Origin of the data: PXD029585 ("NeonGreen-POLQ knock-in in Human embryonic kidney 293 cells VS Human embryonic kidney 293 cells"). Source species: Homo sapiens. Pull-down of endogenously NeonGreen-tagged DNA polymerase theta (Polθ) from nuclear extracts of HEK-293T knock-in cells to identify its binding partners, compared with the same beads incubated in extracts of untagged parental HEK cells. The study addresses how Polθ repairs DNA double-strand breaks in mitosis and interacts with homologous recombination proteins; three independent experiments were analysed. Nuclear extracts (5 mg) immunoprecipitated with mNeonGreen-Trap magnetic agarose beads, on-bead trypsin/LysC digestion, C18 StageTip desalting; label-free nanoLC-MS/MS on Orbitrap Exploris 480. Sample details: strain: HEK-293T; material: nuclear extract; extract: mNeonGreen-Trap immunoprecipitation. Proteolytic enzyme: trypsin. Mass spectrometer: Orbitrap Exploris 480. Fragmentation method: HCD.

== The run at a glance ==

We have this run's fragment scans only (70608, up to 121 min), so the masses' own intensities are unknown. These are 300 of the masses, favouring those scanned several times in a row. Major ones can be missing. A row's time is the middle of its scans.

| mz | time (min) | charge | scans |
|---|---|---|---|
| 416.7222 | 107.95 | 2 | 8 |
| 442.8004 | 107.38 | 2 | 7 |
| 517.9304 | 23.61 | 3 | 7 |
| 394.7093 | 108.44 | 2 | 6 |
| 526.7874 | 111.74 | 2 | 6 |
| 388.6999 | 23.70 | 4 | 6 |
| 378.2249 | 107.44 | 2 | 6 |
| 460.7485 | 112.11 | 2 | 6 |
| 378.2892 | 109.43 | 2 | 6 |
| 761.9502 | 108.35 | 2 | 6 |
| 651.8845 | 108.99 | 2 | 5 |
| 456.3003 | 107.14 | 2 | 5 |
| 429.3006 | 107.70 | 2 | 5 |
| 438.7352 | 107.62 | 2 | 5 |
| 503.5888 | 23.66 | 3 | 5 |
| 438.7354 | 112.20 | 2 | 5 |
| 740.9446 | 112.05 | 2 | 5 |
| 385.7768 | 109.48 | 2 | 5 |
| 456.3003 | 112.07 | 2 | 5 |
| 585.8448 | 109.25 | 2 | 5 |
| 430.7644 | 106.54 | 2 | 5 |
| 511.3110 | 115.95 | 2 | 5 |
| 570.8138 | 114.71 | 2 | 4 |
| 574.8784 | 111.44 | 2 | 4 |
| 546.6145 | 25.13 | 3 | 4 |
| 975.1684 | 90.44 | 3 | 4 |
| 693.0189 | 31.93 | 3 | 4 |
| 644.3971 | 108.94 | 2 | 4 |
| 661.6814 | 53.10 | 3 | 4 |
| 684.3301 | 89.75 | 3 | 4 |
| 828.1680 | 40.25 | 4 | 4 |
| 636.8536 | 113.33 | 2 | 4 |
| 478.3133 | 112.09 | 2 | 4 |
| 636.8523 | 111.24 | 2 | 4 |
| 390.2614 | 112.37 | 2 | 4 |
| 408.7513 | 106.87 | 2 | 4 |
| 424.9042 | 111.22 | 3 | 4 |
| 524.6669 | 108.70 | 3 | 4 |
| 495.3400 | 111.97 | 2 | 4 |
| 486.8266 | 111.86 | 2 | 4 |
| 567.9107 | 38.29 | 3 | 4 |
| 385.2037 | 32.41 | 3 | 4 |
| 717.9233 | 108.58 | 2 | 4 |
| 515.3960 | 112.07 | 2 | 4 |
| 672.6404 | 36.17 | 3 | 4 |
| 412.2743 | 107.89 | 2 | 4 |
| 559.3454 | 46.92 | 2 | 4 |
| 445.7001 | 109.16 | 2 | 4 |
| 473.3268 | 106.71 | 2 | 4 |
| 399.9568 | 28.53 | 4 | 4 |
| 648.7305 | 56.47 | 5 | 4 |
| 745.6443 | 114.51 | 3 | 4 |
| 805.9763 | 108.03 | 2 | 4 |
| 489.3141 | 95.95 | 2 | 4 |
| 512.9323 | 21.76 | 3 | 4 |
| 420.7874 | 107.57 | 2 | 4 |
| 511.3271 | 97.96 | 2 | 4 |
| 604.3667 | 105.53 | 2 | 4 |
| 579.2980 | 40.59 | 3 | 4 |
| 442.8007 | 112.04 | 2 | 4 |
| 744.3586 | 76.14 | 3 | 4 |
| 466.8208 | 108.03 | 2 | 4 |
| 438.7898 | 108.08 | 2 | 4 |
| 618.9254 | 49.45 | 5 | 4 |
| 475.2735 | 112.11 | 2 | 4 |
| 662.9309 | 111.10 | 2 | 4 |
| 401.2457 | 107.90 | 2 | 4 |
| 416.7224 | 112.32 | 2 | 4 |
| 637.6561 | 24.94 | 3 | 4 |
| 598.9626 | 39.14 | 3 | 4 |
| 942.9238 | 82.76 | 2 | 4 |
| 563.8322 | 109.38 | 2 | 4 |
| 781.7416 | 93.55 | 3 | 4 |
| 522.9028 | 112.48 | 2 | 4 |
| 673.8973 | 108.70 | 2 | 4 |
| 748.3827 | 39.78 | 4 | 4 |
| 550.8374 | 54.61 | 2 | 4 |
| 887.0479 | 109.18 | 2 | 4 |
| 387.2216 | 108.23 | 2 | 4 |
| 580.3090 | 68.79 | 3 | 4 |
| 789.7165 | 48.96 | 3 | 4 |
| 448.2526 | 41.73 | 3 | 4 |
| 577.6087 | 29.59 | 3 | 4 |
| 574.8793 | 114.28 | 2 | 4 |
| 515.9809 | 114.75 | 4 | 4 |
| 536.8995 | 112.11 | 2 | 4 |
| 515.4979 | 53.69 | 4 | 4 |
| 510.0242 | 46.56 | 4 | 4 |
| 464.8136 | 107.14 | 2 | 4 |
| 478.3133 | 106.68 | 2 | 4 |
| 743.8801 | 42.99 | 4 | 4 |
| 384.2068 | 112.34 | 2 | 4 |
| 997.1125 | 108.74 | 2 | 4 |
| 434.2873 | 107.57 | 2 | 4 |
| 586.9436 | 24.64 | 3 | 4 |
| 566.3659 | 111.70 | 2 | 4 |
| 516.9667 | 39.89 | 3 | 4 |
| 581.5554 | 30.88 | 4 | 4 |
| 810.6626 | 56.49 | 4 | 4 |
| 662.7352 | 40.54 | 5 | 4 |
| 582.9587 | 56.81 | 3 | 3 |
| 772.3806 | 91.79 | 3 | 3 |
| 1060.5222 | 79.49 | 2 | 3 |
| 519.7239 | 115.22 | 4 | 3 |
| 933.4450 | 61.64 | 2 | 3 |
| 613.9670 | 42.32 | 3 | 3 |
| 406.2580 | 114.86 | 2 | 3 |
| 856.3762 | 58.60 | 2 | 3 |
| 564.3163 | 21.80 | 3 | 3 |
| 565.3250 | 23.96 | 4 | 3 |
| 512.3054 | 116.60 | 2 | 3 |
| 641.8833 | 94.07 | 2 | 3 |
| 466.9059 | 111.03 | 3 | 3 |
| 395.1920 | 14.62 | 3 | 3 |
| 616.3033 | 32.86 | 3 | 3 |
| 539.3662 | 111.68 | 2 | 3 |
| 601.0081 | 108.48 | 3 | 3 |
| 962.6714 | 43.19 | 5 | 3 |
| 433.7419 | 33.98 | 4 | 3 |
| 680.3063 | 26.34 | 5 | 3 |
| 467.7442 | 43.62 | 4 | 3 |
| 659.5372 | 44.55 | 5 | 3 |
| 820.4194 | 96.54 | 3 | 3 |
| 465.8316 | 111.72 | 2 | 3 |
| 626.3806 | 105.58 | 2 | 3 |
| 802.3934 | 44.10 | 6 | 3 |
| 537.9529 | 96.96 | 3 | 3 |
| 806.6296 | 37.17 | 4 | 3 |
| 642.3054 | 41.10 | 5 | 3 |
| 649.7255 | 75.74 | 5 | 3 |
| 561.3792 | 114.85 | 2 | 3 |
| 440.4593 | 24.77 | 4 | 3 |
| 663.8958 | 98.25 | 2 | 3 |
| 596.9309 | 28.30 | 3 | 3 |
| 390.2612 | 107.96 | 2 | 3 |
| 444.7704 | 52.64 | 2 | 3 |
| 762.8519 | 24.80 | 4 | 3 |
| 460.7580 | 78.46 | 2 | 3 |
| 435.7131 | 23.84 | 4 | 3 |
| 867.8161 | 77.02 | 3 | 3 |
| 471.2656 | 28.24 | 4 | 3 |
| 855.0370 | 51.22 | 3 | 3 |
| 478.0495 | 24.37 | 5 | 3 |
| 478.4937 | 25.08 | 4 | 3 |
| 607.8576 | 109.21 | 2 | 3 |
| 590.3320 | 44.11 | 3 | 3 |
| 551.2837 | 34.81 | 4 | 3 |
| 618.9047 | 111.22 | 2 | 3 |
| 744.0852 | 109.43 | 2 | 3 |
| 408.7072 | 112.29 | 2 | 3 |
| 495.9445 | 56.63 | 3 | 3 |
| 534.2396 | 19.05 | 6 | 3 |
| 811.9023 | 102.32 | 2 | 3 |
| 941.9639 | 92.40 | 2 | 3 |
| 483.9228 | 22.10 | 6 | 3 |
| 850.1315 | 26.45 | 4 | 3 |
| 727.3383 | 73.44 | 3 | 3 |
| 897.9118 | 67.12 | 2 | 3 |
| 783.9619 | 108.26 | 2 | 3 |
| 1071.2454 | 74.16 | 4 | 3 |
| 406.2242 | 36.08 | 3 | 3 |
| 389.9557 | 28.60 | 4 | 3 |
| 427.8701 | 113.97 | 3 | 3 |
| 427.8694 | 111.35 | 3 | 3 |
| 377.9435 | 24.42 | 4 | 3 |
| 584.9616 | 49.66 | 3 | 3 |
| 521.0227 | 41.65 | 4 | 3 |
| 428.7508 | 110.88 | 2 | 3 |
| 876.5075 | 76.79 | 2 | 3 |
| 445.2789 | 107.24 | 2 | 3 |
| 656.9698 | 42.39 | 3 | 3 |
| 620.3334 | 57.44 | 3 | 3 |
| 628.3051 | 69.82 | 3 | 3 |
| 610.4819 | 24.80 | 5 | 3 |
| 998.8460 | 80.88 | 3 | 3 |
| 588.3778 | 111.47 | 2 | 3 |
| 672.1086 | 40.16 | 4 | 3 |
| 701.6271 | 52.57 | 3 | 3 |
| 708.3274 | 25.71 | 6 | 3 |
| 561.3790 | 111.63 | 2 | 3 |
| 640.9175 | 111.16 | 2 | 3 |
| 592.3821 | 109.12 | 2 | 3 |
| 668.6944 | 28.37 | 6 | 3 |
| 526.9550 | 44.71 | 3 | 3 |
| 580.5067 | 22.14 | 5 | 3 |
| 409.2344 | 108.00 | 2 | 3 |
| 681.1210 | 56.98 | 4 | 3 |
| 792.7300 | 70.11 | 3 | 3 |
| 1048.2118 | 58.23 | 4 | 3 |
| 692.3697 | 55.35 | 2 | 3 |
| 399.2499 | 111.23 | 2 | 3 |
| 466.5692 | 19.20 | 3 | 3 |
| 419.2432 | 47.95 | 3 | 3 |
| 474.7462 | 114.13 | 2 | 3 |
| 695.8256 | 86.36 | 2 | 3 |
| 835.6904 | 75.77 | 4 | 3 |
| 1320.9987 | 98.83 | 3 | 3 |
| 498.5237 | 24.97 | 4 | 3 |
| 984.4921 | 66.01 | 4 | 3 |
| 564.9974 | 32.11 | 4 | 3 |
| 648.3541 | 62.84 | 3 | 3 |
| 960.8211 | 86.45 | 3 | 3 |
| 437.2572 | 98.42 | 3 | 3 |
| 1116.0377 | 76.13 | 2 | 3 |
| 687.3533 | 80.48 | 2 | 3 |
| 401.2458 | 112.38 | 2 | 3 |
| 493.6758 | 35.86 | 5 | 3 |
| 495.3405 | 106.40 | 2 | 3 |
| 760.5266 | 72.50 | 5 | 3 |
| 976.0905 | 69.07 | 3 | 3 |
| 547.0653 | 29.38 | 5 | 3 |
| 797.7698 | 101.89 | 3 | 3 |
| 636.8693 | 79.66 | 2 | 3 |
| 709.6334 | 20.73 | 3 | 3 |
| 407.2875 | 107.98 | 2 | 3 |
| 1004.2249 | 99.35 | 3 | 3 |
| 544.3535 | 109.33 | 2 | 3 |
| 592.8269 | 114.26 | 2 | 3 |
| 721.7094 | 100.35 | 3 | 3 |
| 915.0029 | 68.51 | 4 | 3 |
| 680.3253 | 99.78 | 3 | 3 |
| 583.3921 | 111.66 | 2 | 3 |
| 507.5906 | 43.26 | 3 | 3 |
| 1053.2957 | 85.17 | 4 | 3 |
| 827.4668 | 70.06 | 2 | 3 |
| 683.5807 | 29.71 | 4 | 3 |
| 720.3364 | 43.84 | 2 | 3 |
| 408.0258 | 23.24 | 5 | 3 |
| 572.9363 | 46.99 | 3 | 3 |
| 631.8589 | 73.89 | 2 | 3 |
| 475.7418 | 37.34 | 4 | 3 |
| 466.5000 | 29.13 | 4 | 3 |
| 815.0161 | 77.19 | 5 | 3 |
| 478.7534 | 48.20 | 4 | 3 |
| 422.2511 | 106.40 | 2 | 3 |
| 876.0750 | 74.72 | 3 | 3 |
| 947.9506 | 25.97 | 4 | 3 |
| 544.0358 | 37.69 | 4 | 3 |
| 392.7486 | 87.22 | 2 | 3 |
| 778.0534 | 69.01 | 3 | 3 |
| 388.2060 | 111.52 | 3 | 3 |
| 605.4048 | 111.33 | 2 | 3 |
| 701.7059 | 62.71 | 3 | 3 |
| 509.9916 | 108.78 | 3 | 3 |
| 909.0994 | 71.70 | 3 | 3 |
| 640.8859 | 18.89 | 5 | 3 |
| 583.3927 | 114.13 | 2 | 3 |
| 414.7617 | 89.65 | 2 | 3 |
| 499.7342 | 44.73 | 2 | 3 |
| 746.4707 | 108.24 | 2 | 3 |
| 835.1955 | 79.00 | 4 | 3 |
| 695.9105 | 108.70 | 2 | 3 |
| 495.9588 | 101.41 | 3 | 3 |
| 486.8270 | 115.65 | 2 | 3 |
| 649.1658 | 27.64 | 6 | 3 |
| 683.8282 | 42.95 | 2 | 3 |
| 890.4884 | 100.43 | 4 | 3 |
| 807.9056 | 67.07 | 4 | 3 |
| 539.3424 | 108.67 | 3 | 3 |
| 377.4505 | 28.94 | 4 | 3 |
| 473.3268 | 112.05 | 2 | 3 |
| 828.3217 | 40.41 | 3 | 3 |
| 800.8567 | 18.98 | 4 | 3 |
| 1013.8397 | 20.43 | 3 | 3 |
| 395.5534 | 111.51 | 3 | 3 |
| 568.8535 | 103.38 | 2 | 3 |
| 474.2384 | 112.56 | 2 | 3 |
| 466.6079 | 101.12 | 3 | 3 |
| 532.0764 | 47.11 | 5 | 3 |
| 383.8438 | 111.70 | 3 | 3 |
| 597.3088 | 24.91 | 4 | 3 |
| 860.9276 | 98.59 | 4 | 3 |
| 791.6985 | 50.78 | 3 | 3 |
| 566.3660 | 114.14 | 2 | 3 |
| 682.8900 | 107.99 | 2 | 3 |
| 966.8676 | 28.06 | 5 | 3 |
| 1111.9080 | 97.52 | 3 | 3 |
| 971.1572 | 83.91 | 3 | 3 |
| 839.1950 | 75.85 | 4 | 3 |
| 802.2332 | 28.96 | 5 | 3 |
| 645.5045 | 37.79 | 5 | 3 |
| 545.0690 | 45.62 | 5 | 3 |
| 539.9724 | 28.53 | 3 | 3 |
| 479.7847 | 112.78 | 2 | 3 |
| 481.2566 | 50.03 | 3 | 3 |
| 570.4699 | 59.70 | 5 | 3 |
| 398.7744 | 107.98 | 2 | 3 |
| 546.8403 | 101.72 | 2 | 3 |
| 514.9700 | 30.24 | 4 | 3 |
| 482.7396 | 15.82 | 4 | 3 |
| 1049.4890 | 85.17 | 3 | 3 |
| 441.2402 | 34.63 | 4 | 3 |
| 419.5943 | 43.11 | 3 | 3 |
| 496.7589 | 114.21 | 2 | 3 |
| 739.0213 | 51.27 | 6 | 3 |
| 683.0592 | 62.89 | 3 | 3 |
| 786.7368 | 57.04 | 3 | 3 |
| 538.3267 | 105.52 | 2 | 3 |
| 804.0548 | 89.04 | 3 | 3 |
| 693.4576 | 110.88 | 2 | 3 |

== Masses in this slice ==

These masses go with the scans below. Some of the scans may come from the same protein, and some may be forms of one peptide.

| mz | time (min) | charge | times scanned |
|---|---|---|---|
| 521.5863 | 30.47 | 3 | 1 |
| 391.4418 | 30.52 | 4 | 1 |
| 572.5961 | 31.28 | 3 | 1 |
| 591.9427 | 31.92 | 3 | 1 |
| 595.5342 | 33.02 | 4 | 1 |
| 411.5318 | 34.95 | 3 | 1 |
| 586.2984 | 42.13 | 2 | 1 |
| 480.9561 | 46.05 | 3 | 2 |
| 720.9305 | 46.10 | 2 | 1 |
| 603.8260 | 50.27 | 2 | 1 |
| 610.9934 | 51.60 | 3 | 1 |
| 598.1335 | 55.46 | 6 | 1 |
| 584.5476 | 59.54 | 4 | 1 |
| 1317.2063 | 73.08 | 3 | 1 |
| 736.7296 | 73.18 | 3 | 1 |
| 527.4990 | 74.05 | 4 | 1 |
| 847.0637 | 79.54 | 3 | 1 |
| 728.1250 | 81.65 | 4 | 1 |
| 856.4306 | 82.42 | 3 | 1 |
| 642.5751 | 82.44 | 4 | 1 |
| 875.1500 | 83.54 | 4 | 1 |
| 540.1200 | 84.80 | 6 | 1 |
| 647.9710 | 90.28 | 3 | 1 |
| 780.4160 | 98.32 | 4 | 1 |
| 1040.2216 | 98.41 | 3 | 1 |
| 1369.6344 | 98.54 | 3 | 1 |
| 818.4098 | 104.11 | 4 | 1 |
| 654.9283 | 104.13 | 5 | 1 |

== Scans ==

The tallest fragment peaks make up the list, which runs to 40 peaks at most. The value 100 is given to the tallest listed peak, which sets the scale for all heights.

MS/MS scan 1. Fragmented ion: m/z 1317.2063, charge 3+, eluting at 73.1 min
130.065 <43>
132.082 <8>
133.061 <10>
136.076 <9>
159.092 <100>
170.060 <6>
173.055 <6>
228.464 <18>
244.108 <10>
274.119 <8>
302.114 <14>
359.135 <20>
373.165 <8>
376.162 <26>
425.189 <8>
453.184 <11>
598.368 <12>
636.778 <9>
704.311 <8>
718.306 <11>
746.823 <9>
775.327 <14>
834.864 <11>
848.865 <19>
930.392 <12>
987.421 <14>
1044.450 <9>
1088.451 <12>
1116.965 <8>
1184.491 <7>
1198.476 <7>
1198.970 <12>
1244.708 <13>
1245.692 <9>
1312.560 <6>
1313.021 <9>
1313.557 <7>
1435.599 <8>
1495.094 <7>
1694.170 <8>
Top hit: SGGGGHGSSRGFGGGGYGGFYNSDGYGGNYNSQGVDWWGN at M+1
Certainty: 55%
Competing matches: SGGGGHGSSRGFGGGGYGGFYNSDGYGGN(+0.98)YNSQGVDWWGN - 25%; SGGGGHGSSRGFGGGGYGGFYNSDGYGGNYN(+0.98)SQGVDWWGN - 5%
Peak annotations for the first candidate:
y1: 133.061
imm Y: 136.076
imm W: 159.092
y2-NH3: 173.055
int. WG: 244.108
int. DW-CO: 274.119
int. DW: 302.114
y3-NH3: 359.135
int. WW: 373.165
y3: 376.162
a6: 425.189
b6: 453.184
b16(2+): 636.778
b17(2+): 718.306
b18(2+): 746.823
b19(2+): 775.327
b20(2+): 848.865
b21(2+): 930.392
b22(2+): 987.421
b12: 1044.450
b24(2+): 1088.451
b25(2+): 1116.965
b26(2+): 1198.476
b26(2+) 13C: 1198.970
b17: 1435.599
b36(2+): 1694.170

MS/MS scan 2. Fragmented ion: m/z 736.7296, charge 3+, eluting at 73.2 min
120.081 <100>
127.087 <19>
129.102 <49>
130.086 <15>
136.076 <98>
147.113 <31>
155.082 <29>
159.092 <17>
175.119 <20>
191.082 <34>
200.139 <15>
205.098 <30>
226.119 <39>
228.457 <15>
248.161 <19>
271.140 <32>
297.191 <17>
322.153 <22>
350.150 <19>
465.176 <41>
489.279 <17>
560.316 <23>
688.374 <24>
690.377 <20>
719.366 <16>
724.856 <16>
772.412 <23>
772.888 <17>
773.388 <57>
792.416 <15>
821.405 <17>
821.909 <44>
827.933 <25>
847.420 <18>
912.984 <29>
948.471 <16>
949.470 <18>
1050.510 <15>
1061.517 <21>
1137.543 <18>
Top hit: VGNLGLATSFFNERNINITK
Certainty: 90%
Competing matches: none close
Peak annotations:
imm F: 120.081
a2: 129.102
y1-NH3: 130.086
y1: 147.113
y2: 248.161
b3: 271.140
y13(2+): 792.416
y14(2+): 827.933
y16(2+): 912.984

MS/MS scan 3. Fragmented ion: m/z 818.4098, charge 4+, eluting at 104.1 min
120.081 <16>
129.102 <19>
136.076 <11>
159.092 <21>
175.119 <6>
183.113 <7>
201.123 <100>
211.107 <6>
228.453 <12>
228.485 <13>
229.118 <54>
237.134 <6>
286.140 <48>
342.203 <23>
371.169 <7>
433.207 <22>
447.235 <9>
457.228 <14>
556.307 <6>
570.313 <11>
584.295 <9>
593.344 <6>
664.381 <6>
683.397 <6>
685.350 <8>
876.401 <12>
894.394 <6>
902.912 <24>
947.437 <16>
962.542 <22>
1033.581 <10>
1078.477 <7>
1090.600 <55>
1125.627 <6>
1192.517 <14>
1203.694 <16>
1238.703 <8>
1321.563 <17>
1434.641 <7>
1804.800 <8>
Top hit: DLLDLLVEAKQEVPSWLENMAYEHHYK
Certainty: 99%
Competing matches: none close
Peak annotations:
y1-H2O: 129.102
imm Y: 136.076
imm W: 159.092
a2: 201.123
b2-H2O: 211.107
b2: 229.118
b3: 342.203
int. PSW: 371.169
y3: 447.235
b4: 457.228
b5: 570.313
y4: 584.295
b6: 683.397
y6: 876.401
y14-NH3(2+): 894.394
y14(2+): 902.912
y7: 947.437
y8: 1078.477
y9: 1192.517
b11: 1238.703
y10: 1321.563
y11: 1434.641
y14: 1804.800

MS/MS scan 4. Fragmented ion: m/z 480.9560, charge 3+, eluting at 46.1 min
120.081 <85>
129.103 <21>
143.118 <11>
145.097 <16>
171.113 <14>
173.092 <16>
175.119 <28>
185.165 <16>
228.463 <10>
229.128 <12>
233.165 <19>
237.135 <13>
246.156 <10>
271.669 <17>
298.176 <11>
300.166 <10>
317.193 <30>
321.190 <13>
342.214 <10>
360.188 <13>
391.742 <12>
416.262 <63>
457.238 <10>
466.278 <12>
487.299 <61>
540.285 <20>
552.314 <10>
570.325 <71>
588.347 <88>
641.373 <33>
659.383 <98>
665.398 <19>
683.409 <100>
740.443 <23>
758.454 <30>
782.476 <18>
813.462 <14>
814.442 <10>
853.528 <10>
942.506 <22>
Top hit: SGKSPILVATAVAAR
Certainty: 99%
Competing matches: none close
Peak annotations:
int. VA-CO: 143.118
int. AT-CO: 145.097
int. VA: 171.113
int. AT: 173.092
y1: 175.119
y2: 246.156
int. SPI: 298.176
y3-NH3: 300.166
y3: 317.193
y7-H2O(2+): 321.190
b4: 360.188
b8(2+): 391.742
y4: 416.262
b5: 457.238
y5: 487.299
b6-H2O: 552.314
b6: 570.325
y6: 588.347
y7-H2O: 641.373
y7: 659.383
b7-H2O: 665.398
b7: 683.409
y8-H2O: 740.443
y8: 758.454
b8: 782.476

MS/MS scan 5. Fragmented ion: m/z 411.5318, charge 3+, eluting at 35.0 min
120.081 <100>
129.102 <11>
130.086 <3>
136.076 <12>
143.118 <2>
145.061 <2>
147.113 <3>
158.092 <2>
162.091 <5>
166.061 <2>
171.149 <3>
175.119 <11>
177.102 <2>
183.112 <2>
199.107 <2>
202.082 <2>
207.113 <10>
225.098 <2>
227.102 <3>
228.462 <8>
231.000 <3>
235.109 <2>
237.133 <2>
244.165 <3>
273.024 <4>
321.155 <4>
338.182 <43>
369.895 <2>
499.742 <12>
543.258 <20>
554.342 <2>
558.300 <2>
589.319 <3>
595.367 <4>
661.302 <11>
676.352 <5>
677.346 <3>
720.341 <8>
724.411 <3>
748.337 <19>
Top hit: FSGGFGARDYR
Certainty: 90%
Competing matches: none close
Peak annotations:
imm F: 120.081
imm Y: 136.076
int. SG: 145.061
y1-NH3: 158.092
y1: 175.119
int. SGG: 202.082
a2: 207.113
b2: 235.109
y2-NH3: 321.155
y2: 338.182
y9(2+): 499.742
y10(2+): 543.258
y6-NH3: 720.341

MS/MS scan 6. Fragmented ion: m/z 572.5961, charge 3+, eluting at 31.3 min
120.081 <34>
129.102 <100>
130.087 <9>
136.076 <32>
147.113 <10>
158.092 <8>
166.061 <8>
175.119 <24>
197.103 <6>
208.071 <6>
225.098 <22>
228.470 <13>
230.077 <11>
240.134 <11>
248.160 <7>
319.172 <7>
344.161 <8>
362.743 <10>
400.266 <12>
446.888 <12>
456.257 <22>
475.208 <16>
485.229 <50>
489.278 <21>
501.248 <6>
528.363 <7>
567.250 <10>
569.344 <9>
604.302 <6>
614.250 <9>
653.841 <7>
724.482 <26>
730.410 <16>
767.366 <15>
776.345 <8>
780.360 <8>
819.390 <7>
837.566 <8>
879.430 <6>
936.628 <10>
Top hit: FDDRGRSDYDGIGSR
Certainty: 90%
Competing matches: none close
Peak annotations:
imm F: 120.081
imm Y: 136.076
y1-NH3: 158.092
y1: 175.119
y3: 319.172
y12(3+): 446.888
b8(2+): 475.208
y13(3+): 485.229
y5: 489.278
y6: 604.302
b10(2+): 614.250
y7: 767.366
y14-NH3(2+): 776.345
Likely interfering peptide: NDVTNHVVLPVKPKR (3+, m/z 572.67): b2 230.077, y3 400.266, y4 528.363, y6 724.482, b7 780.360, y7 837.566, b8 879.430, y8 936.628

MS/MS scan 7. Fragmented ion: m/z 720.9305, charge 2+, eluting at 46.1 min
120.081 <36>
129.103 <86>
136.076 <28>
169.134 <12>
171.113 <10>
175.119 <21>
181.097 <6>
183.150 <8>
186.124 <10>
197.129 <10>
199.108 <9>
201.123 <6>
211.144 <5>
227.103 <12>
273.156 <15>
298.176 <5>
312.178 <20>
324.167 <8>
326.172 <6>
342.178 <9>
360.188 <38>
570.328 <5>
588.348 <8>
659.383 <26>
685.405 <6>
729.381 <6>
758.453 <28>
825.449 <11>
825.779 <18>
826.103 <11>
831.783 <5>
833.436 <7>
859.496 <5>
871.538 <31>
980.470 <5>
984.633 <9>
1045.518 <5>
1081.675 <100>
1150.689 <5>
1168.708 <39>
The same neutral mass as scan 4, at another charge and at about the same time. The peaks in common include scan 4's b4, b6, y1, y6, y7 and y8.
Top hit: SGKSPILVATAVAAR
Certainty: 99%
Competing matches: none close
Peak annotations:
int. VA: 171.113
y1: 175.119
int. PI-CO: 183.150
int. GK: 186.124
int. PI: 211.144
b3: 273.156
int. SPI: 298.176
b4-H2O: 342.178
b4: 360.188
b6: 570.328
y6: 588.348
y7: 659.383
y8: 758.453
y9: 871.538
y11: 1081.675
y12-H2O: 1150.689
y12: 1168.708

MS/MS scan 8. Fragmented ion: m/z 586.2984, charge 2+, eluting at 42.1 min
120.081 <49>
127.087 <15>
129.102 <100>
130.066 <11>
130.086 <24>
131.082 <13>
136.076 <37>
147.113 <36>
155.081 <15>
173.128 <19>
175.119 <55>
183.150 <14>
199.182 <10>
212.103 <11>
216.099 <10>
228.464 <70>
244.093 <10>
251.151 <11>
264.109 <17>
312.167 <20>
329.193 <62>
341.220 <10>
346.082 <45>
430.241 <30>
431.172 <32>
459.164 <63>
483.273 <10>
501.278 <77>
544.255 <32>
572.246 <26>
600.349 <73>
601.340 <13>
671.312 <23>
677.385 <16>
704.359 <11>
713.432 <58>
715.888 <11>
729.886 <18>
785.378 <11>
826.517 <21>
Top hit: GC(+47.98)HLLVATPGR
Certainty: 85%
Competing matches: other - 15%
Peak annotations:
int. PG-CO: 127.087
int. PG: 155.081
y1: 175.119
int. HL: 251.151
y3-NH3: 312.167
y3: 329.193
b3: 346.082
y4: 430.241
a4: 431.172
b4: 459.164
y5-H2O: 483.273
y5: 501.278
a5: 544.255
b5: 572.246
y6: 600.349
b6: 671.312
y7: 713.432
y8: 826.517

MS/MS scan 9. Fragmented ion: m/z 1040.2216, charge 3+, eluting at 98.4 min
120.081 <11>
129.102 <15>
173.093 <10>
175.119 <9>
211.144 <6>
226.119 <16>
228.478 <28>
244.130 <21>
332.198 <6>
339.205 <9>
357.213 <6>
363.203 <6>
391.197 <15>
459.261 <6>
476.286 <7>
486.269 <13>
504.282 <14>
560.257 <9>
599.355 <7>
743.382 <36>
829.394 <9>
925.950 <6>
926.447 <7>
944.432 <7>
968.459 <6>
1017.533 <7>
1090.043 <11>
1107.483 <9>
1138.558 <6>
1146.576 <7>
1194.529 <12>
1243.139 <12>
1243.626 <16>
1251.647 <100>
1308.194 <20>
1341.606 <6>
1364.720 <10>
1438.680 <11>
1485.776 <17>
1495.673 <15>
Top hit: TAAFLLPILSQIYSDGPGEALRAMKENGR
Certainty: 90%
Competing matches: none close
Peak annotations:
imm F: 120.081
b2: 173.093
y1: 175.119
int. LP: 211.144
b3-H2O: 226.119
b3: 244.130
int. AFL: 332.198
a4: 363.203
b4: 391.197
a5: 476.286
b5-H2O: 486.269
b5: 504.282
b6-H2O: 599.355
y14(2+): 743.382
y17(2+): 925.950
y17(2+) 13C: 926.447
y20(2+): 1090.043
y21(2+): 1146.576
y23-NH3(2+): 1243.139
y23(2+): 1251.647
y24(2+): 1308.194
y25(2+): 1364.720
y14: 1485.776

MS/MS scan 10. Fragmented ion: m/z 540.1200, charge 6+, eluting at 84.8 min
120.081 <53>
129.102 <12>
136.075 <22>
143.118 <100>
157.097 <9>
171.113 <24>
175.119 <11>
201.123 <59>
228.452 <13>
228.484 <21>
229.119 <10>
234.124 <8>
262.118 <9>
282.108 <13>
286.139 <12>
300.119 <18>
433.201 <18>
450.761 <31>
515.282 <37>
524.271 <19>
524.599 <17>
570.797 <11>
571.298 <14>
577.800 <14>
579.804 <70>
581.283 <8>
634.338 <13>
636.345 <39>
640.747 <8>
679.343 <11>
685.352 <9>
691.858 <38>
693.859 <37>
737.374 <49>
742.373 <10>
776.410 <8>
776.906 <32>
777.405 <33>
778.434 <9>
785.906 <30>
Top hit: GLDISNVKHVINFDLPSDIEEYVHRIGR
Certainty: 90%
Competing matches: none close
Peak annotations:
imm F: 120.081
imm Y: 136.075
a2: 143.118
b2: 171.113
y1: 175.119
int. IS: 201.123
int. LD: 229.119
int. NF-CO: 234.124
int. NF: 262.118
int. PSD-H2O: 282.108
b3: 286.139
int. PSD: 300.119
y7(2+): 450.761
y8(2+): 515.282
y13(3+): 524.271
y9-H2O(2+): 570.797
y9-H2O(2+) 13C: 571.298
y9(2+): 579.804
y10(2+): 636.345
y11-NH3(2+): 685.352
y11(2+): 693.859
y12(2+): 737.374
b14(2+): 776.906
b14(2+) 13C: 777.405
y13(2+): 785.906

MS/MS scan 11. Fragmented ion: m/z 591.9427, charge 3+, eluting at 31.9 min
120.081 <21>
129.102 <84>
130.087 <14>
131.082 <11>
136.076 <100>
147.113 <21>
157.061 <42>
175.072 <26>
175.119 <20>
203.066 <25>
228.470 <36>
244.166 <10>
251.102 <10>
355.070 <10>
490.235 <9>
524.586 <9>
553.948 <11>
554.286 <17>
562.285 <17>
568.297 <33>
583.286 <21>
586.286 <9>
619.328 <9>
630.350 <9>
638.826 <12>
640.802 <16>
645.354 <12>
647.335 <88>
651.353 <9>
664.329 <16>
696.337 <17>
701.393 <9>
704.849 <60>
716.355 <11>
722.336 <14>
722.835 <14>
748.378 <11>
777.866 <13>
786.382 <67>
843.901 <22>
Top hit: SDYDGIGSRGDRSGFGK
Certainty: 90%
Competing matches: none close
Peak annotations:
imm F: 120.081
y1-H2O: 129.102
y1-NH3: 130.087
imm Y: 136.076
y1: 147.113
a2: 175.072
b2: 203.066
y15(3+): 524.586
y11(2+): 562.285
y13-NH3(2+): 638.826
y13(2+): 647.335
y6: 651.353
y14-NH3(2+): 696.337
y14(2+): 704.849
y7-H2O: 748.378
y15-NH3(2+): 777.866
y15(2+): 786.382
y16(2+): 843.901

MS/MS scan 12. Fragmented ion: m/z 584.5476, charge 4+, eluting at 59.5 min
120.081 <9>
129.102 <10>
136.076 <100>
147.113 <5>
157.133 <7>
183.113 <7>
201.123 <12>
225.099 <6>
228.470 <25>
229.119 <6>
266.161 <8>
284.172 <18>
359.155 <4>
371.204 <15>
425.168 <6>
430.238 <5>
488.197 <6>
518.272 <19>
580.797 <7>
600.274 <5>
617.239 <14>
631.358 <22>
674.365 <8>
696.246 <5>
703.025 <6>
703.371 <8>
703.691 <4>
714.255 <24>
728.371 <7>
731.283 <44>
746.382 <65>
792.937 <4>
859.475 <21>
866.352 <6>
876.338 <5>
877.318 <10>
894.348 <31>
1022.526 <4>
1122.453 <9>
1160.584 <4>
Top hit: EVSSSFDHVIKETTREMIAR
Certainty: 60%
Competing matches: other - 40%
Peak annotations:
imm F: 120.081
a2: 201.123
b2: 229.119
y11(2+): 674.365
y18(3+): 703.025
Likely interfering peptide: KDDEENYLDLFSHK (3+, m/z 584.94): y1 147.113, y2 284.172, b3 359.155, y3 371.204, b4 488.197, y4 518.272, b5 617.239, y5 631.358, b6 731.283, y6 746.382, b7 894.348, y8 1022.526, b9 1122.453

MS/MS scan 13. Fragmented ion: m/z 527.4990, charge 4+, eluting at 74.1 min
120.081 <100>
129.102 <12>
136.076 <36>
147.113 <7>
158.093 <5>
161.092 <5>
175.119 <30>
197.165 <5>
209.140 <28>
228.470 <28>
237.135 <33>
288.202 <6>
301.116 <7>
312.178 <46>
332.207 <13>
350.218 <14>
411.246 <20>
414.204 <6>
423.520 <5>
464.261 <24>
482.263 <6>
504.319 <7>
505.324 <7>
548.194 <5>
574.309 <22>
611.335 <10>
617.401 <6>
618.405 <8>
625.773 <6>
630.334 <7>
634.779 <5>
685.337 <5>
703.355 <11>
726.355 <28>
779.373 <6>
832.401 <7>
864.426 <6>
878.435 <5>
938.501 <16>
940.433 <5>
Top hit: HVINFDLPSDIEEYVHR with an aluminium ion in place of three protons (+23.958 Da); the site is not settled
Certainty: 90%
Competing matches: none close
Peak annotations:
imm F: 120.081
imm Y: 136.076
y1-NH3: 158.093
y1: 175.119
a2: 209.140
b2: 237.135
y2: 312.178
b3-H2O: 332.207
b3: 350.218
y3: 411.246
y10(3+): 423.520
b4: 464.261
y4: 574.309
b5: 611.335
y10-H2O(2+): 625.773
y10(2+): 634.779
y5-H2O: 685.337
y5: 703.355
b6: 726.355

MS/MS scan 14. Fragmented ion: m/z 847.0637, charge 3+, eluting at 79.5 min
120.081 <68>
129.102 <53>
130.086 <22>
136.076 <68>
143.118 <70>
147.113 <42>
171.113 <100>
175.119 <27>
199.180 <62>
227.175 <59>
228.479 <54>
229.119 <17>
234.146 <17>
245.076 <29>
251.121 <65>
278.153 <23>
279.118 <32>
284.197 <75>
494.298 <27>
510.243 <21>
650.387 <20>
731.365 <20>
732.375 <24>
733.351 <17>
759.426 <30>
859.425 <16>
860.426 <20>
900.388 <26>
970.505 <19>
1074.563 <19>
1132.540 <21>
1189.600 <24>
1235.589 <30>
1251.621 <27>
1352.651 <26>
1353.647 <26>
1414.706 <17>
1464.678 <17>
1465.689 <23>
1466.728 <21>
Top hit: AVLIDEVCTMNDGPHSALYTMMK
Certainty: 90%
Competing matches: none close
Peak annotations:
y1-H2O: 129.102
y1-NH3: 130.086
imm Y: 136.076
a2: 143.118
y1: 147.113
b2: 171.113
y2: 278.153
b3: 284.197
b5-H2O: 494.298
y4: 510.243
y16(2+): 900.388
y11: 1235.589

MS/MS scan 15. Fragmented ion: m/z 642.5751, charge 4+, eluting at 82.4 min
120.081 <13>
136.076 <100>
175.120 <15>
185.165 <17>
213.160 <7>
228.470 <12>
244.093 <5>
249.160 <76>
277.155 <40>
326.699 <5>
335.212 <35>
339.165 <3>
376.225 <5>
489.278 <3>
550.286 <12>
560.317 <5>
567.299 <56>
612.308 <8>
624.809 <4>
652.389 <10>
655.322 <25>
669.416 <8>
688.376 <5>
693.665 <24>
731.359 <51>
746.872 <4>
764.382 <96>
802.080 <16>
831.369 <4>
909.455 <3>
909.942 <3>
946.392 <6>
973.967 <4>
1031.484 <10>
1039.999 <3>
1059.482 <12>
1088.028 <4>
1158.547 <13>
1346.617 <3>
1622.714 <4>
Top hit: YLVLDEADRMLDMGFEPQIRR
Certainty: 99%
Competing matches: none close
Peak annotations:
imm F: 120.081
imm Y: 136.076
y1: 175.120
int. LV-CO: 185.165
int. LV: 213.160
a2: 249.160
b2: 277.155
y5-NH3(2+): 326.699
y5(2+): 335.212
b3: 376.225
y13(3+): 550.286
y9(2+): 567.299
y15(3+): 612.308
y10(2+): 624.809
y5-NH3: 652.389
y16(3+): 655.322
y5: 669.416
y17(3+): 693.665
y18(3+): 731.359
y12(2+): 746.872
y19(3+): 764.382
y20(3+): 802.080
y16-NH3(2+): 973.967
y17-NH3(2+): 1031.484
y17(2+): 1039.999
y18-NH3(2+): 1088.028

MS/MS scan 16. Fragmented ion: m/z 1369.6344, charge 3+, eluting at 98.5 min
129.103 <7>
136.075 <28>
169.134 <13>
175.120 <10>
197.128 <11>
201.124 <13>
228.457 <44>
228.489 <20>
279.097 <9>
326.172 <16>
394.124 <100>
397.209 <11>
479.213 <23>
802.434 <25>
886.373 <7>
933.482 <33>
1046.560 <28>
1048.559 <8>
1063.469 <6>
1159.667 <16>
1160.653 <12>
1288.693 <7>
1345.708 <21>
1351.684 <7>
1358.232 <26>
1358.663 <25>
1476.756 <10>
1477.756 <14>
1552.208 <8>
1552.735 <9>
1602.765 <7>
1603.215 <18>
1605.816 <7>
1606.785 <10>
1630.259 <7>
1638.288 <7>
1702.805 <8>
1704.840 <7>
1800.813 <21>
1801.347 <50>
Top hit: YDDIPVEATGNNCPPHIESFSDVEMGEIIMGNIELTR at M+1
Certainty: 45%
Competing matches: YDDIPVEATGNN(+0.98)CPPHIESFSDVEMGEIIMGNIELTR - 20%; YDDIPVEATGN(+0.98)NCPPHIESFSDVEMGEIIMGNIELTR - 20%; other - 15%
Peak annotations for the first candidate:
imm Y: 136.075
int. PV-CO: 169.134
y1: 175.120
int. PV: 197.128
b2: 279.097
int. DIP: 326.172
b3: 394.124
int. PVEA: 397.209
y7: 802.434
y8: 933.482
y9: 1046.560
y10: 1159.667
y11: 1288.693
y12: 1345.708
y13: 1476.756
y13 13C: 1477.756
y14: 1605.816
y15: 1704.840

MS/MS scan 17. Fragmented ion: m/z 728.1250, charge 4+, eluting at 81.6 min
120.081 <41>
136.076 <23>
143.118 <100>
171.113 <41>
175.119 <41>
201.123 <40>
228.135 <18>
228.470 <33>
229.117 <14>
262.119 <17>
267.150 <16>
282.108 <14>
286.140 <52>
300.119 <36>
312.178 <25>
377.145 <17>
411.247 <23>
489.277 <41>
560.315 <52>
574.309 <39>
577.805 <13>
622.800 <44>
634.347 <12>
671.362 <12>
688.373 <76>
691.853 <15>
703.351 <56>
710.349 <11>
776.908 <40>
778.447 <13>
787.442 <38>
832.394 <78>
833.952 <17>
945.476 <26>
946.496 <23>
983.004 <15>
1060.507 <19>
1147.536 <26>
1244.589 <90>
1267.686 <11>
Compared with scan 10, the neutral mass is about 326.21 Da lighter. The peaks in common include that scan's b2, b3, b14(2+) and y1. Shifted by that mass, divided by the ion's charge: that scan's y13(2+) to 622.800 (y10(2+) here).
Top hit: GLDISNVKHVINFDLPSDIEEYVHR
Certainty: 99%
Competing matches: none close
Peak annotations:
imm F: 120.081
imm Y: 136.076
a2: 143.118
b2: 171.113
y1: 175.119
int. IS: 201.123
int. IN: 228.135
int. LD: 229.117
int. NF: 262.119
int. PSD-H2O: 282.108
b3: 286.140
int. PSD: 300.119
y2: 312.178
int. NFD: 377.145
y3: 411.247
y4: 574.309
y10(2+): 622.800
y5: 703.351
b14(2+): 776.908
y6: 832.394
y7: 945.476
b18(2+): 983.004
y8: 1060.507
y9: 1147.536
y10: 1244.589

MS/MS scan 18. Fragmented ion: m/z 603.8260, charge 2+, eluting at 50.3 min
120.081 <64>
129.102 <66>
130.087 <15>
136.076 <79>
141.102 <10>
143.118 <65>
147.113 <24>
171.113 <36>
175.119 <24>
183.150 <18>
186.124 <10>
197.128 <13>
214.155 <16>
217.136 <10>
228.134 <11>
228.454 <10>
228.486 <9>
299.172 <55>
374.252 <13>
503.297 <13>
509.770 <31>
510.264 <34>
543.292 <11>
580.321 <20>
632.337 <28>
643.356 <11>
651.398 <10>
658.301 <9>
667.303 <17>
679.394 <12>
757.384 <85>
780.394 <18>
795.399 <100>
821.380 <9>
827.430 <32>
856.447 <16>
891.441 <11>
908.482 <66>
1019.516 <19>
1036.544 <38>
Top hit: AVQIYEEARK
Certainty: 99%
Competing matches: none close
Peak annotations:
y1-H2O: 129.102
y1-NH3: 130.087
imm Y: 136.076
a2: 143.118
y1: 147.113
b2: 171.113
int. VQ: 228.134
b3: 299.172
y3: 374.252
y4: 503.297
y8-H2O(2+): 509.770
y8-NH3(2+): 510.264
y5: 632.337
y6: 795.399
y7: 908.482
y8-NH3: 1019.516
y8: 1036.544

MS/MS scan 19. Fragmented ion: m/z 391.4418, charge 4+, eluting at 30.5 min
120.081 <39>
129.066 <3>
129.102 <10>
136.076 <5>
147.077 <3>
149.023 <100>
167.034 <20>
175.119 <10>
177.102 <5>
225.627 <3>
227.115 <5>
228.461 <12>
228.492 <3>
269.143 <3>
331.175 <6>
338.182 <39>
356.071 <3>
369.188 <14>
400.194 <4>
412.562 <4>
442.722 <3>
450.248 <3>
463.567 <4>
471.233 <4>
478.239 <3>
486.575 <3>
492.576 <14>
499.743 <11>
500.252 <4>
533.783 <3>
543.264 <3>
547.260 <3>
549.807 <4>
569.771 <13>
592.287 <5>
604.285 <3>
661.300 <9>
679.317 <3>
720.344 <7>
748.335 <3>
Against scan 5, this peptide measures about 330.16 Da heavier. Recurring here: scan 5's y1, y2, y9(2+) and y10(2+).
Top hit: SSRFSGGFGARDYR
Certainty: 99%
Competing matches: none close
Peak annotations:
imm F: 120.081
int. GA: 129.066
imm Y: 136.076
a2: 147.077
y1: 175.119
b3: 331.175
y2: 338.182
y6(2+): 369.188
int. GARD: 400.194
y7(2+): 442.722
a4: 450.248
y12(3+): 463.567
y8(2+): 471.233
b4: 478.239
y13(3+): 492.576
y9(2+): 499.743
y10(2+): 543.264
b5-H2O: 547.260
y4-NH3: 592.287
b6-H2O: 604.285
b7-H2O: 661.300
b7: 679.317
y6-NH3: 720.344

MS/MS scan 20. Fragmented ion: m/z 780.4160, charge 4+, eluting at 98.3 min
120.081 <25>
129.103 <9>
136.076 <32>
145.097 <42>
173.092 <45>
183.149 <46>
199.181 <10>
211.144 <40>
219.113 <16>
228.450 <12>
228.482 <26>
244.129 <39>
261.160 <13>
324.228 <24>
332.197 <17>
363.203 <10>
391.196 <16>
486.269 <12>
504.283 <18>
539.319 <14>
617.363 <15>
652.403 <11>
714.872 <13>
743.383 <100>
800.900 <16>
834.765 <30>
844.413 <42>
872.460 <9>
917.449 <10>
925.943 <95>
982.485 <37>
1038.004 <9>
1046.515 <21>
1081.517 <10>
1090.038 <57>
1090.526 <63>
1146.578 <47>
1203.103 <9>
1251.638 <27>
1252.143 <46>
Same neutral mass as scan 9, in a different charge state and at about the same time. Shared peaks include that scan's b3, b4, b5, y14(2+), y17(2+), y20(2+), y21(2+) and y23(2+).
Top hit: TAAFLLPILSQIYSDGPGEALRAMKENGR
Certainty: 99%
Competing matches: none close
Peak annotations:
imm F: 120.081
imm Y: 136.076
a2: 145.097
b2: 173.092
int. LP-CO: 183.149
int. LP: 211.144
int. AF: 219.113
b3: 244.129
int. FL: 261.160
int. LLP: 324.228
int. AFL: 332.197
a4: 363.203
b4: 391.196
b5-H2O: 486.269
b5: 504.283
int. PILSQ: 539.319
b6: 617.363
int. PILSQI: 652.403
y13(2+): 714.872
y14(2+): 743.383
y15(2+): 800.900
y23(3+): 834.765
y16(2+): 844.413
y24(3+): 872.460
y17(2+): 925.943
y18(2+): 982.485
y19-NH3(2+): 1038.004
y19(2+): 1046.515
y20-NH3(2+): 1081.517
y20(2+): 1090.038
y21(2+): 1146.578
y22(2+): 1203.103
y23(2+): 1251.638
y23(2+) 13C: 1252.143

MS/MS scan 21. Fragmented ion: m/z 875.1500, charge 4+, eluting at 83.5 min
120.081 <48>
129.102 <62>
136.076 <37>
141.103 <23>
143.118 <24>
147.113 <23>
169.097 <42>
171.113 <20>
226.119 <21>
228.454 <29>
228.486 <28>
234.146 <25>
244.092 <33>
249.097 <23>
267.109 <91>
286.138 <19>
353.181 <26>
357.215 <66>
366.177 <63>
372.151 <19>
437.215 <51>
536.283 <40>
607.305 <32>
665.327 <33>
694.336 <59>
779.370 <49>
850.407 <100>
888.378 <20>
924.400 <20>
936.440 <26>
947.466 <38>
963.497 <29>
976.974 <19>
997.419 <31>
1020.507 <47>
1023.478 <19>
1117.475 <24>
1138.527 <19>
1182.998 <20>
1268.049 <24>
Top hit: S(+79.97)HVAVENALGLDQQFAGLDLNSSDNQSGGSTASK
Certainty: 55%
Competing matches: other - 45%
Peak annotations:
imm F: 120.081
y1-H2O: 129.102
y1: 147.113
y2: 234.146
y7: 607.305
y8: 694.336
y10: 936.440
b19(2+): 1023.478

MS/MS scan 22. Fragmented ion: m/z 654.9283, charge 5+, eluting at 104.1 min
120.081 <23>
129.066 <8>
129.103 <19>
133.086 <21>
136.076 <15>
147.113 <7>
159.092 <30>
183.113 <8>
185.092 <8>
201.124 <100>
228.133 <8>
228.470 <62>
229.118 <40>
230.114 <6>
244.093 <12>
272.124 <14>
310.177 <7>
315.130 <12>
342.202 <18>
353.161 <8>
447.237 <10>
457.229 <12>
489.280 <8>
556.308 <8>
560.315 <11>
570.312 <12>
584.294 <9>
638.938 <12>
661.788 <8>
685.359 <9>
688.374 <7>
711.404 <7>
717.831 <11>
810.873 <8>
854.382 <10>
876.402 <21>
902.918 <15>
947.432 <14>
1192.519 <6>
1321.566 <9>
Same neutral mass as scan 3, at another charge and at about the same time. Shared peaks include that scan's b5, y3, y4, y6, y7, y9, y10 and y14(2+).
Top hit: DLLDLLVEAKQEVPSWLENMAYEHHYK
Certainty: 99%
Competing matches: none close
Peak annotations:
y1-H2O: 129.103
imm Y: 136.076
y1: 147.113
imm W: 159.092
int. PS: 185.092
a2: 201.124
b2: 229.118
int. EN: 244.093
y2: 310.177
b3: 342.202
y3: 447.237
b4: 457.229
b5: 570.312
y4: 584.294
y11(2+): 717.831
y12(2+): 810.873
y13(2+): 854.382
y6: 876.402
y14(2+): 902.918
y7: 947.432
y9: 1192.519
y10: 1321.566

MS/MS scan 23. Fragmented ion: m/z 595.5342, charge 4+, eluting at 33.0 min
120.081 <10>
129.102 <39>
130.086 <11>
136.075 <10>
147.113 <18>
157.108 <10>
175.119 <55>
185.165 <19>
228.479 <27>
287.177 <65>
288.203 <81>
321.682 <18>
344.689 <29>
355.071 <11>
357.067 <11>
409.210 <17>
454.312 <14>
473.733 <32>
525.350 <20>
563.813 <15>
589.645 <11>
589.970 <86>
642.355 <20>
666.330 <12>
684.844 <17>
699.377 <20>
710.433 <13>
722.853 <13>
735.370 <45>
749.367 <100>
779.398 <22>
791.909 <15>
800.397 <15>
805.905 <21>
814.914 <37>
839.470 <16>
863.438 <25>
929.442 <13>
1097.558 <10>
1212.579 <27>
Top hit: VLQHYQESDKGEELGPGNVQK, carrying an aluminium ion in place of three protons (+23.958 Da) at an undetermined site
Certainty: 40%
Competing matches: other - 60%
Peak annotations:
y1-H2O: 129.102
y1-NH3: 130.086
imm Y: 136.075
y1: 147.113
a2: 185.165
y6(2+): 321.682
y6: 642.355
y7: 699.377

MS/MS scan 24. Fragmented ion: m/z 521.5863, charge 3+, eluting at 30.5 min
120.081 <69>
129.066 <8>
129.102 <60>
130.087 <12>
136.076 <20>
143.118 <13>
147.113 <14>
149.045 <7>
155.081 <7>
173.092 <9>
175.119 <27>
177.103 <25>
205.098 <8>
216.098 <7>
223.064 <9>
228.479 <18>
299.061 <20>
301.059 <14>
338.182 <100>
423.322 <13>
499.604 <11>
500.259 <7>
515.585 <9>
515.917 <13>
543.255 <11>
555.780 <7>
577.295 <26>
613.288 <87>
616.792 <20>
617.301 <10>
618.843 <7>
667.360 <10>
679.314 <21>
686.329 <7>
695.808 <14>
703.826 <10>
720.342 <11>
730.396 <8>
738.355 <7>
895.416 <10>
Same neutral mass as scan 19, at another charge and at about the same time. Shared peaks include that scan's b7, y1, y2 and y10(2+).
Top hit: SSRFSGGFGARDYR
Certainty: 99%
Competing matches: none close
Peak annotations:
imm F: 120.081
int. GA: 129.066
imm Y: 136.076
y1: 175.119
int. GF-CO: 177.103
int. GF: 205.098
y2: 338.182
precursor-H2O(3+): 515.585
precursor-NH3(3+): 515.917
y10(2+): 543.255
b11(2+): 555.780
b12(2+): 613.288
y11(2+): 616.792
b7: 679.314
y12-NH3(2+): 686.329
y6-NH3: 720.342
y13(2+): 738.355

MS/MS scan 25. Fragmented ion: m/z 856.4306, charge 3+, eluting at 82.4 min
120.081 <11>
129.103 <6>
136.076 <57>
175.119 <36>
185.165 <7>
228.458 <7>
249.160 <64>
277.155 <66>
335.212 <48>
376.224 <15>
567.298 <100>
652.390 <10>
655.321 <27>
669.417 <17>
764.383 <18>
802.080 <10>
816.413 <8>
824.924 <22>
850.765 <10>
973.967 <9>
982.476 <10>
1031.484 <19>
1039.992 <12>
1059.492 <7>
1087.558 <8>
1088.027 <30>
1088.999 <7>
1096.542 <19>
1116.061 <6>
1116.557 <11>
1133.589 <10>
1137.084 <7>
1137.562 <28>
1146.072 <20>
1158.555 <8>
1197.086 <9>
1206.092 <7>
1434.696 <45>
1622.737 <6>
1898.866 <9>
Same neutral mass as scan 15, in a different charge state and at about the same time. Recurring here: that scan's b3, y1, y5, y5(2+), y9(2+), y17(2+), y19(3+) and y20(3+).
Top hit: YLVLDEADRMLDMGFEPQIRR
Certainty: 90%
Competing matches: none close
Peak annotations:
imm F: 120.081
imm Y: 136.076
y1: 175.119
a2: 249.160
b2: 277.155
y5(2+): 335.212
b3: 376.224
y9(2+): 567.298
y5-NH3: 652.390
y5: 669.417
y19(3+): 764.383
y20(3+): 802.080
y13-NH3(2+): 816.413
y13(2+): 824.924
y16-NH3(2+): 973.967
y16(2+): 982.476
y17-NH3(2+): 1031.484
y17(2+): 1039.992
y18-NH3(2+): 1088.027
y18(2+): 1096.542
y9-NH3: 1116.557
y9: 1133.589
y19-NH3(2+): 1137.562
y19(2+): 1146.072
b20(2+): 1197.086
b12: 1434.696
b16: 1898.866

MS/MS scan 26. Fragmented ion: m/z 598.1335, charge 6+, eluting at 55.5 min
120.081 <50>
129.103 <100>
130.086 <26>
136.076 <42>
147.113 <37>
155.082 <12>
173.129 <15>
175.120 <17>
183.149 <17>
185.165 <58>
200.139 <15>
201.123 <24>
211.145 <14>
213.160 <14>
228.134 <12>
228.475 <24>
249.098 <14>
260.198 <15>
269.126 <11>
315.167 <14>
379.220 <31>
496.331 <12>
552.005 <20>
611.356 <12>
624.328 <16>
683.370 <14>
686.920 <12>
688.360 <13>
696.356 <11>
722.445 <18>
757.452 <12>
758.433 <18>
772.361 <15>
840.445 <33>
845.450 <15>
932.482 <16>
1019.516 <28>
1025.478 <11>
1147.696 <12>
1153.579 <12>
Top hit: VLQHYQESDKGEELGPGNVQKEVSSSFDHVIK
Certainty: 90%
Competing matches: none close
Peak annotations:
imm F: 120.081
y1-H2O: 129.103
y1-NH3: 130.086
imm Y: 136.076
y1: 147.113
int. GP: 155.082
a2: 185.165
int. VQ-CO: 200.139
b2: 213.160
int. VQ: 228.134
y2: 260.198
int. PGN: 269.126
int. KGE: 315.167
y4: 496.331
y5: 611.356
y11(2+): 624.328
y12(2+): 688.360
y6: 758.433
b13(2+): 772.361
y7: 845.450
y8: 932.482
y9: 1019.516

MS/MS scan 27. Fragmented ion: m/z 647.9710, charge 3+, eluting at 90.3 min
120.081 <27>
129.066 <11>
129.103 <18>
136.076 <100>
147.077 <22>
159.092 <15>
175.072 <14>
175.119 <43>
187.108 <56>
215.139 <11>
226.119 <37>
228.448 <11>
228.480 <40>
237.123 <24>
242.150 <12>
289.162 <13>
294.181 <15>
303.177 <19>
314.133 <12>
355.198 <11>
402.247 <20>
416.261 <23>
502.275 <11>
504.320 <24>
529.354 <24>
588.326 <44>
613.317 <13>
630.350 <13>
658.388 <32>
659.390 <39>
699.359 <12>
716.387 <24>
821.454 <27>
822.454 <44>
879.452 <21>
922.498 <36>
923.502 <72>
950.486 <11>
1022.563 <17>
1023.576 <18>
Top hit: DVPESFTSEAYQWLNR
Certainty: 90%
Competing matches: none close
Peak annotations:
imm F: 120.081
imm Y: 136.076
imm W: 159.092
y1: 175.119
a2: 187.108
y2: 289.162
int. PES: 314.133
y3: 402.247
y4: 588.326
y5-NH3: 699.359
y5: 716.387
y6: 879.452
y7: 950.486
Likely interfering peptide: SSPQFGVTLVTYELLQR (3+, m/z 646.68): b2 175.072, y2 303.177, y3 416.261, y5 658.388, y6 821.454, y7 922.498

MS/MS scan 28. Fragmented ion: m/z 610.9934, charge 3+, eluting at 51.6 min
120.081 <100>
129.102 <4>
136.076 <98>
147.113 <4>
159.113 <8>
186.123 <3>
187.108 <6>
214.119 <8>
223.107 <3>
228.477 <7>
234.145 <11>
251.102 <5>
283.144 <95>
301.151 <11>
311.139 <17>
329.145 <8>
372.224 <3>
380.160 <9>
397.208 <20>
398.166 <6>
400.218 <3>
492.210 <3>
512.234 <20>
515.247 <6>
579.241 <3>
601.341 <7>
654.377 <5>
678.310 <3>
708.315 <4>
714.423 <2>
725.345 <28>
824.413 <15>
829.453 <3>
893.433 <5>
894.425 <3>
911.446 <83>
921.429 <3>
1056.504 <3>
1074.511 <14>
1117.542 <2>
Top hit: VRPCVVYGGADIGQQIR
Certainty: 90%
Competing matches: none close
Peak annotations:
b2-NH3(2+): 120.081
imm Y: 136.076
b7-H2O(2+): 400.218
y5: 601.341
b6: 654.377
y6: 714.423
y7: 829.453
b11: 1117.542
Likely interfering peptide: FYSVNVDYSK (2+, m/z 611.29): y1 147.113, y2 234.145, b2 311.139, y3 397.208, y4 512.234, y6 725.345, y7 824.413, y8 911.446, y9 1074.511

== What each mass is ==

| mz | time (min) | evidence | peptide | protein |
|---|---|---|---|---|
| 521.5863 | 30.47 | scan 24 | SSRFSGGFGARDYR | DDX3X |
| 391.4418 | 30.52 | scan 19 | SSRFSGGFGARDYR | DDX3X |
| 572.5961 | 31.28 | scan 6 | FDDRGRSDYDGIGSR | DDX3X |
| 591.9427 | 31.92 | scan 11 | SDYDGIGSRGDRSGFGK | DDX3X |
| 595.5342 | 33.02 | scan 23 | VLQHYQESDKGEELGPGNVQK + an aluminium ion in place of three protons (+23.958 Da) (site open) (only a guess) | MTCH2, if the peptide is right |
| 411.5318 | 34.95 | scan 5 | FSGGFGARDYR | DDX3X (or a close relative) |
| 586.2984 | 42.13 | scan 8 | GC(+47.98)HLLVATPGR | DDX3X (or a close relative) |
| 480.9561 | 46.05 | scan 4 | SGKSPILVATAVAAR | DDX3X (or a close relative) |
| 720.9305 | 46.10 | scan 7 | SGKSPILVATAVAAR | DDX3X (or a close relative) |
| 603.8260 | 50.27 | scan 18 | AVQIYEEARK | DDX3X (or a close relative) |
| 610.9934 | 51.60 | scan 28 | VRPCVVYGGADIGQQIR | DDX3X (or a close relative) |
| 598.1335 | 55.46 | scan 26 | VLQHYQESDKGEELGPGNVQKEVSSSFDHVIK | MTCH2 |
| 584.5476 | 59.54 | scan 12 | EVSSSFDHVIKETTREMIAR (uncertain) | MTCH2, if the peptide is right |
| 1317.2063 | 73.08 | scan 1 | SGGGGHGSSRGFGGGGYGGFYNSDGYGGNYNSQGVDWWGN at M+1 (uncertain) | DDX3X |
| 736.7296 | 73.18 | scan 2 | VGNLGLATSFFNERNINITK | DDX3X |
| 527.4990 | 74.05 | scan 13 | HVINFDLPSDIEEYVHR, carrying an aluminium ion in place of three protons (+23.958 Da) at an undetermined site | DDX3X (or a close relative) |
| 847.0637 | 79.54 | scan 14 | AVLIDEVCTMNDGPHSALYTMMK | PUM1 |
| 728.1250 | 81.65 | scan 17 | GLDISNVKHVINFDLPSDIEEYVHR | DDX3X |
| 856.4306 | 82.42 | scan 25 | YLVLDEADRMLDMGFEPQIRR | DDX3X (or a close relative) |
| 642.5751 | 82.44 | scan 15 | YLVLDEADRMLDMGFEPQIRR | DDX3X (or a close relative) |
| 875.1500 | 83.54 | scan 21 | S(+79.97)HVAVENALGLDQQFAGLDLNSSDNQSGGSTASK (uncertain) | DDX3X, if the peptide is right |
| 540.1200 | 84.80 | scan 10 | GLDISNVKHVINFDLPSDIEEYVHRIGR | DDX3X |
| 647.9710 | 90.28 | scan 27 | DVPESFTSEAYQWLNR | WDR75 |
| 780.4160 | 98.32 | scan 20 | TAAFLLPILSQIYSDGPGEALRAMKENGR | DDX3X |
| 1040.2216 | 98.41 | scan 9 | TAAFLLPILSQIYSDGPGEALRAMKENGR | DDX3X |
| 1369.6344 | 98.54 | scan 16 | YDDIPVEATGNNCPPHIESFSDVEMGEIIMGNIELTR at M+1 (modification uncertain) | DDX3X |
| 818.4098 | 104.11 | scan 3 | DLLDLLVEAKQEVPSWLENMAYEHHYK | DDX3X (or a close relative) |
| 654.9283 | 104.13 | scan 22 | DLLDLLVEAKQEVPSWLENMAYEHHYK | DDX3X (or a close relative) |

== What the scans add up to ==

- Scans 1, 2, 3, 4, 5, 6, 7, 8, 9, 10, 11, 13, 15, 16, 17, 18, 19, 20, 22, 24, 25 and 28: 17 peptides of ATP-dependent RNA helicase DDX3X (DDX3X, O00571). These scans cover residues 96-118, 163-199, 231-259, 279-288, 295-311, 316-326, 343-363, 489-531, 535-581, 590-603 and 623-662 of its 662 residues. 8 of the peptides could also come from a close relative. Scan 21 may belong here too.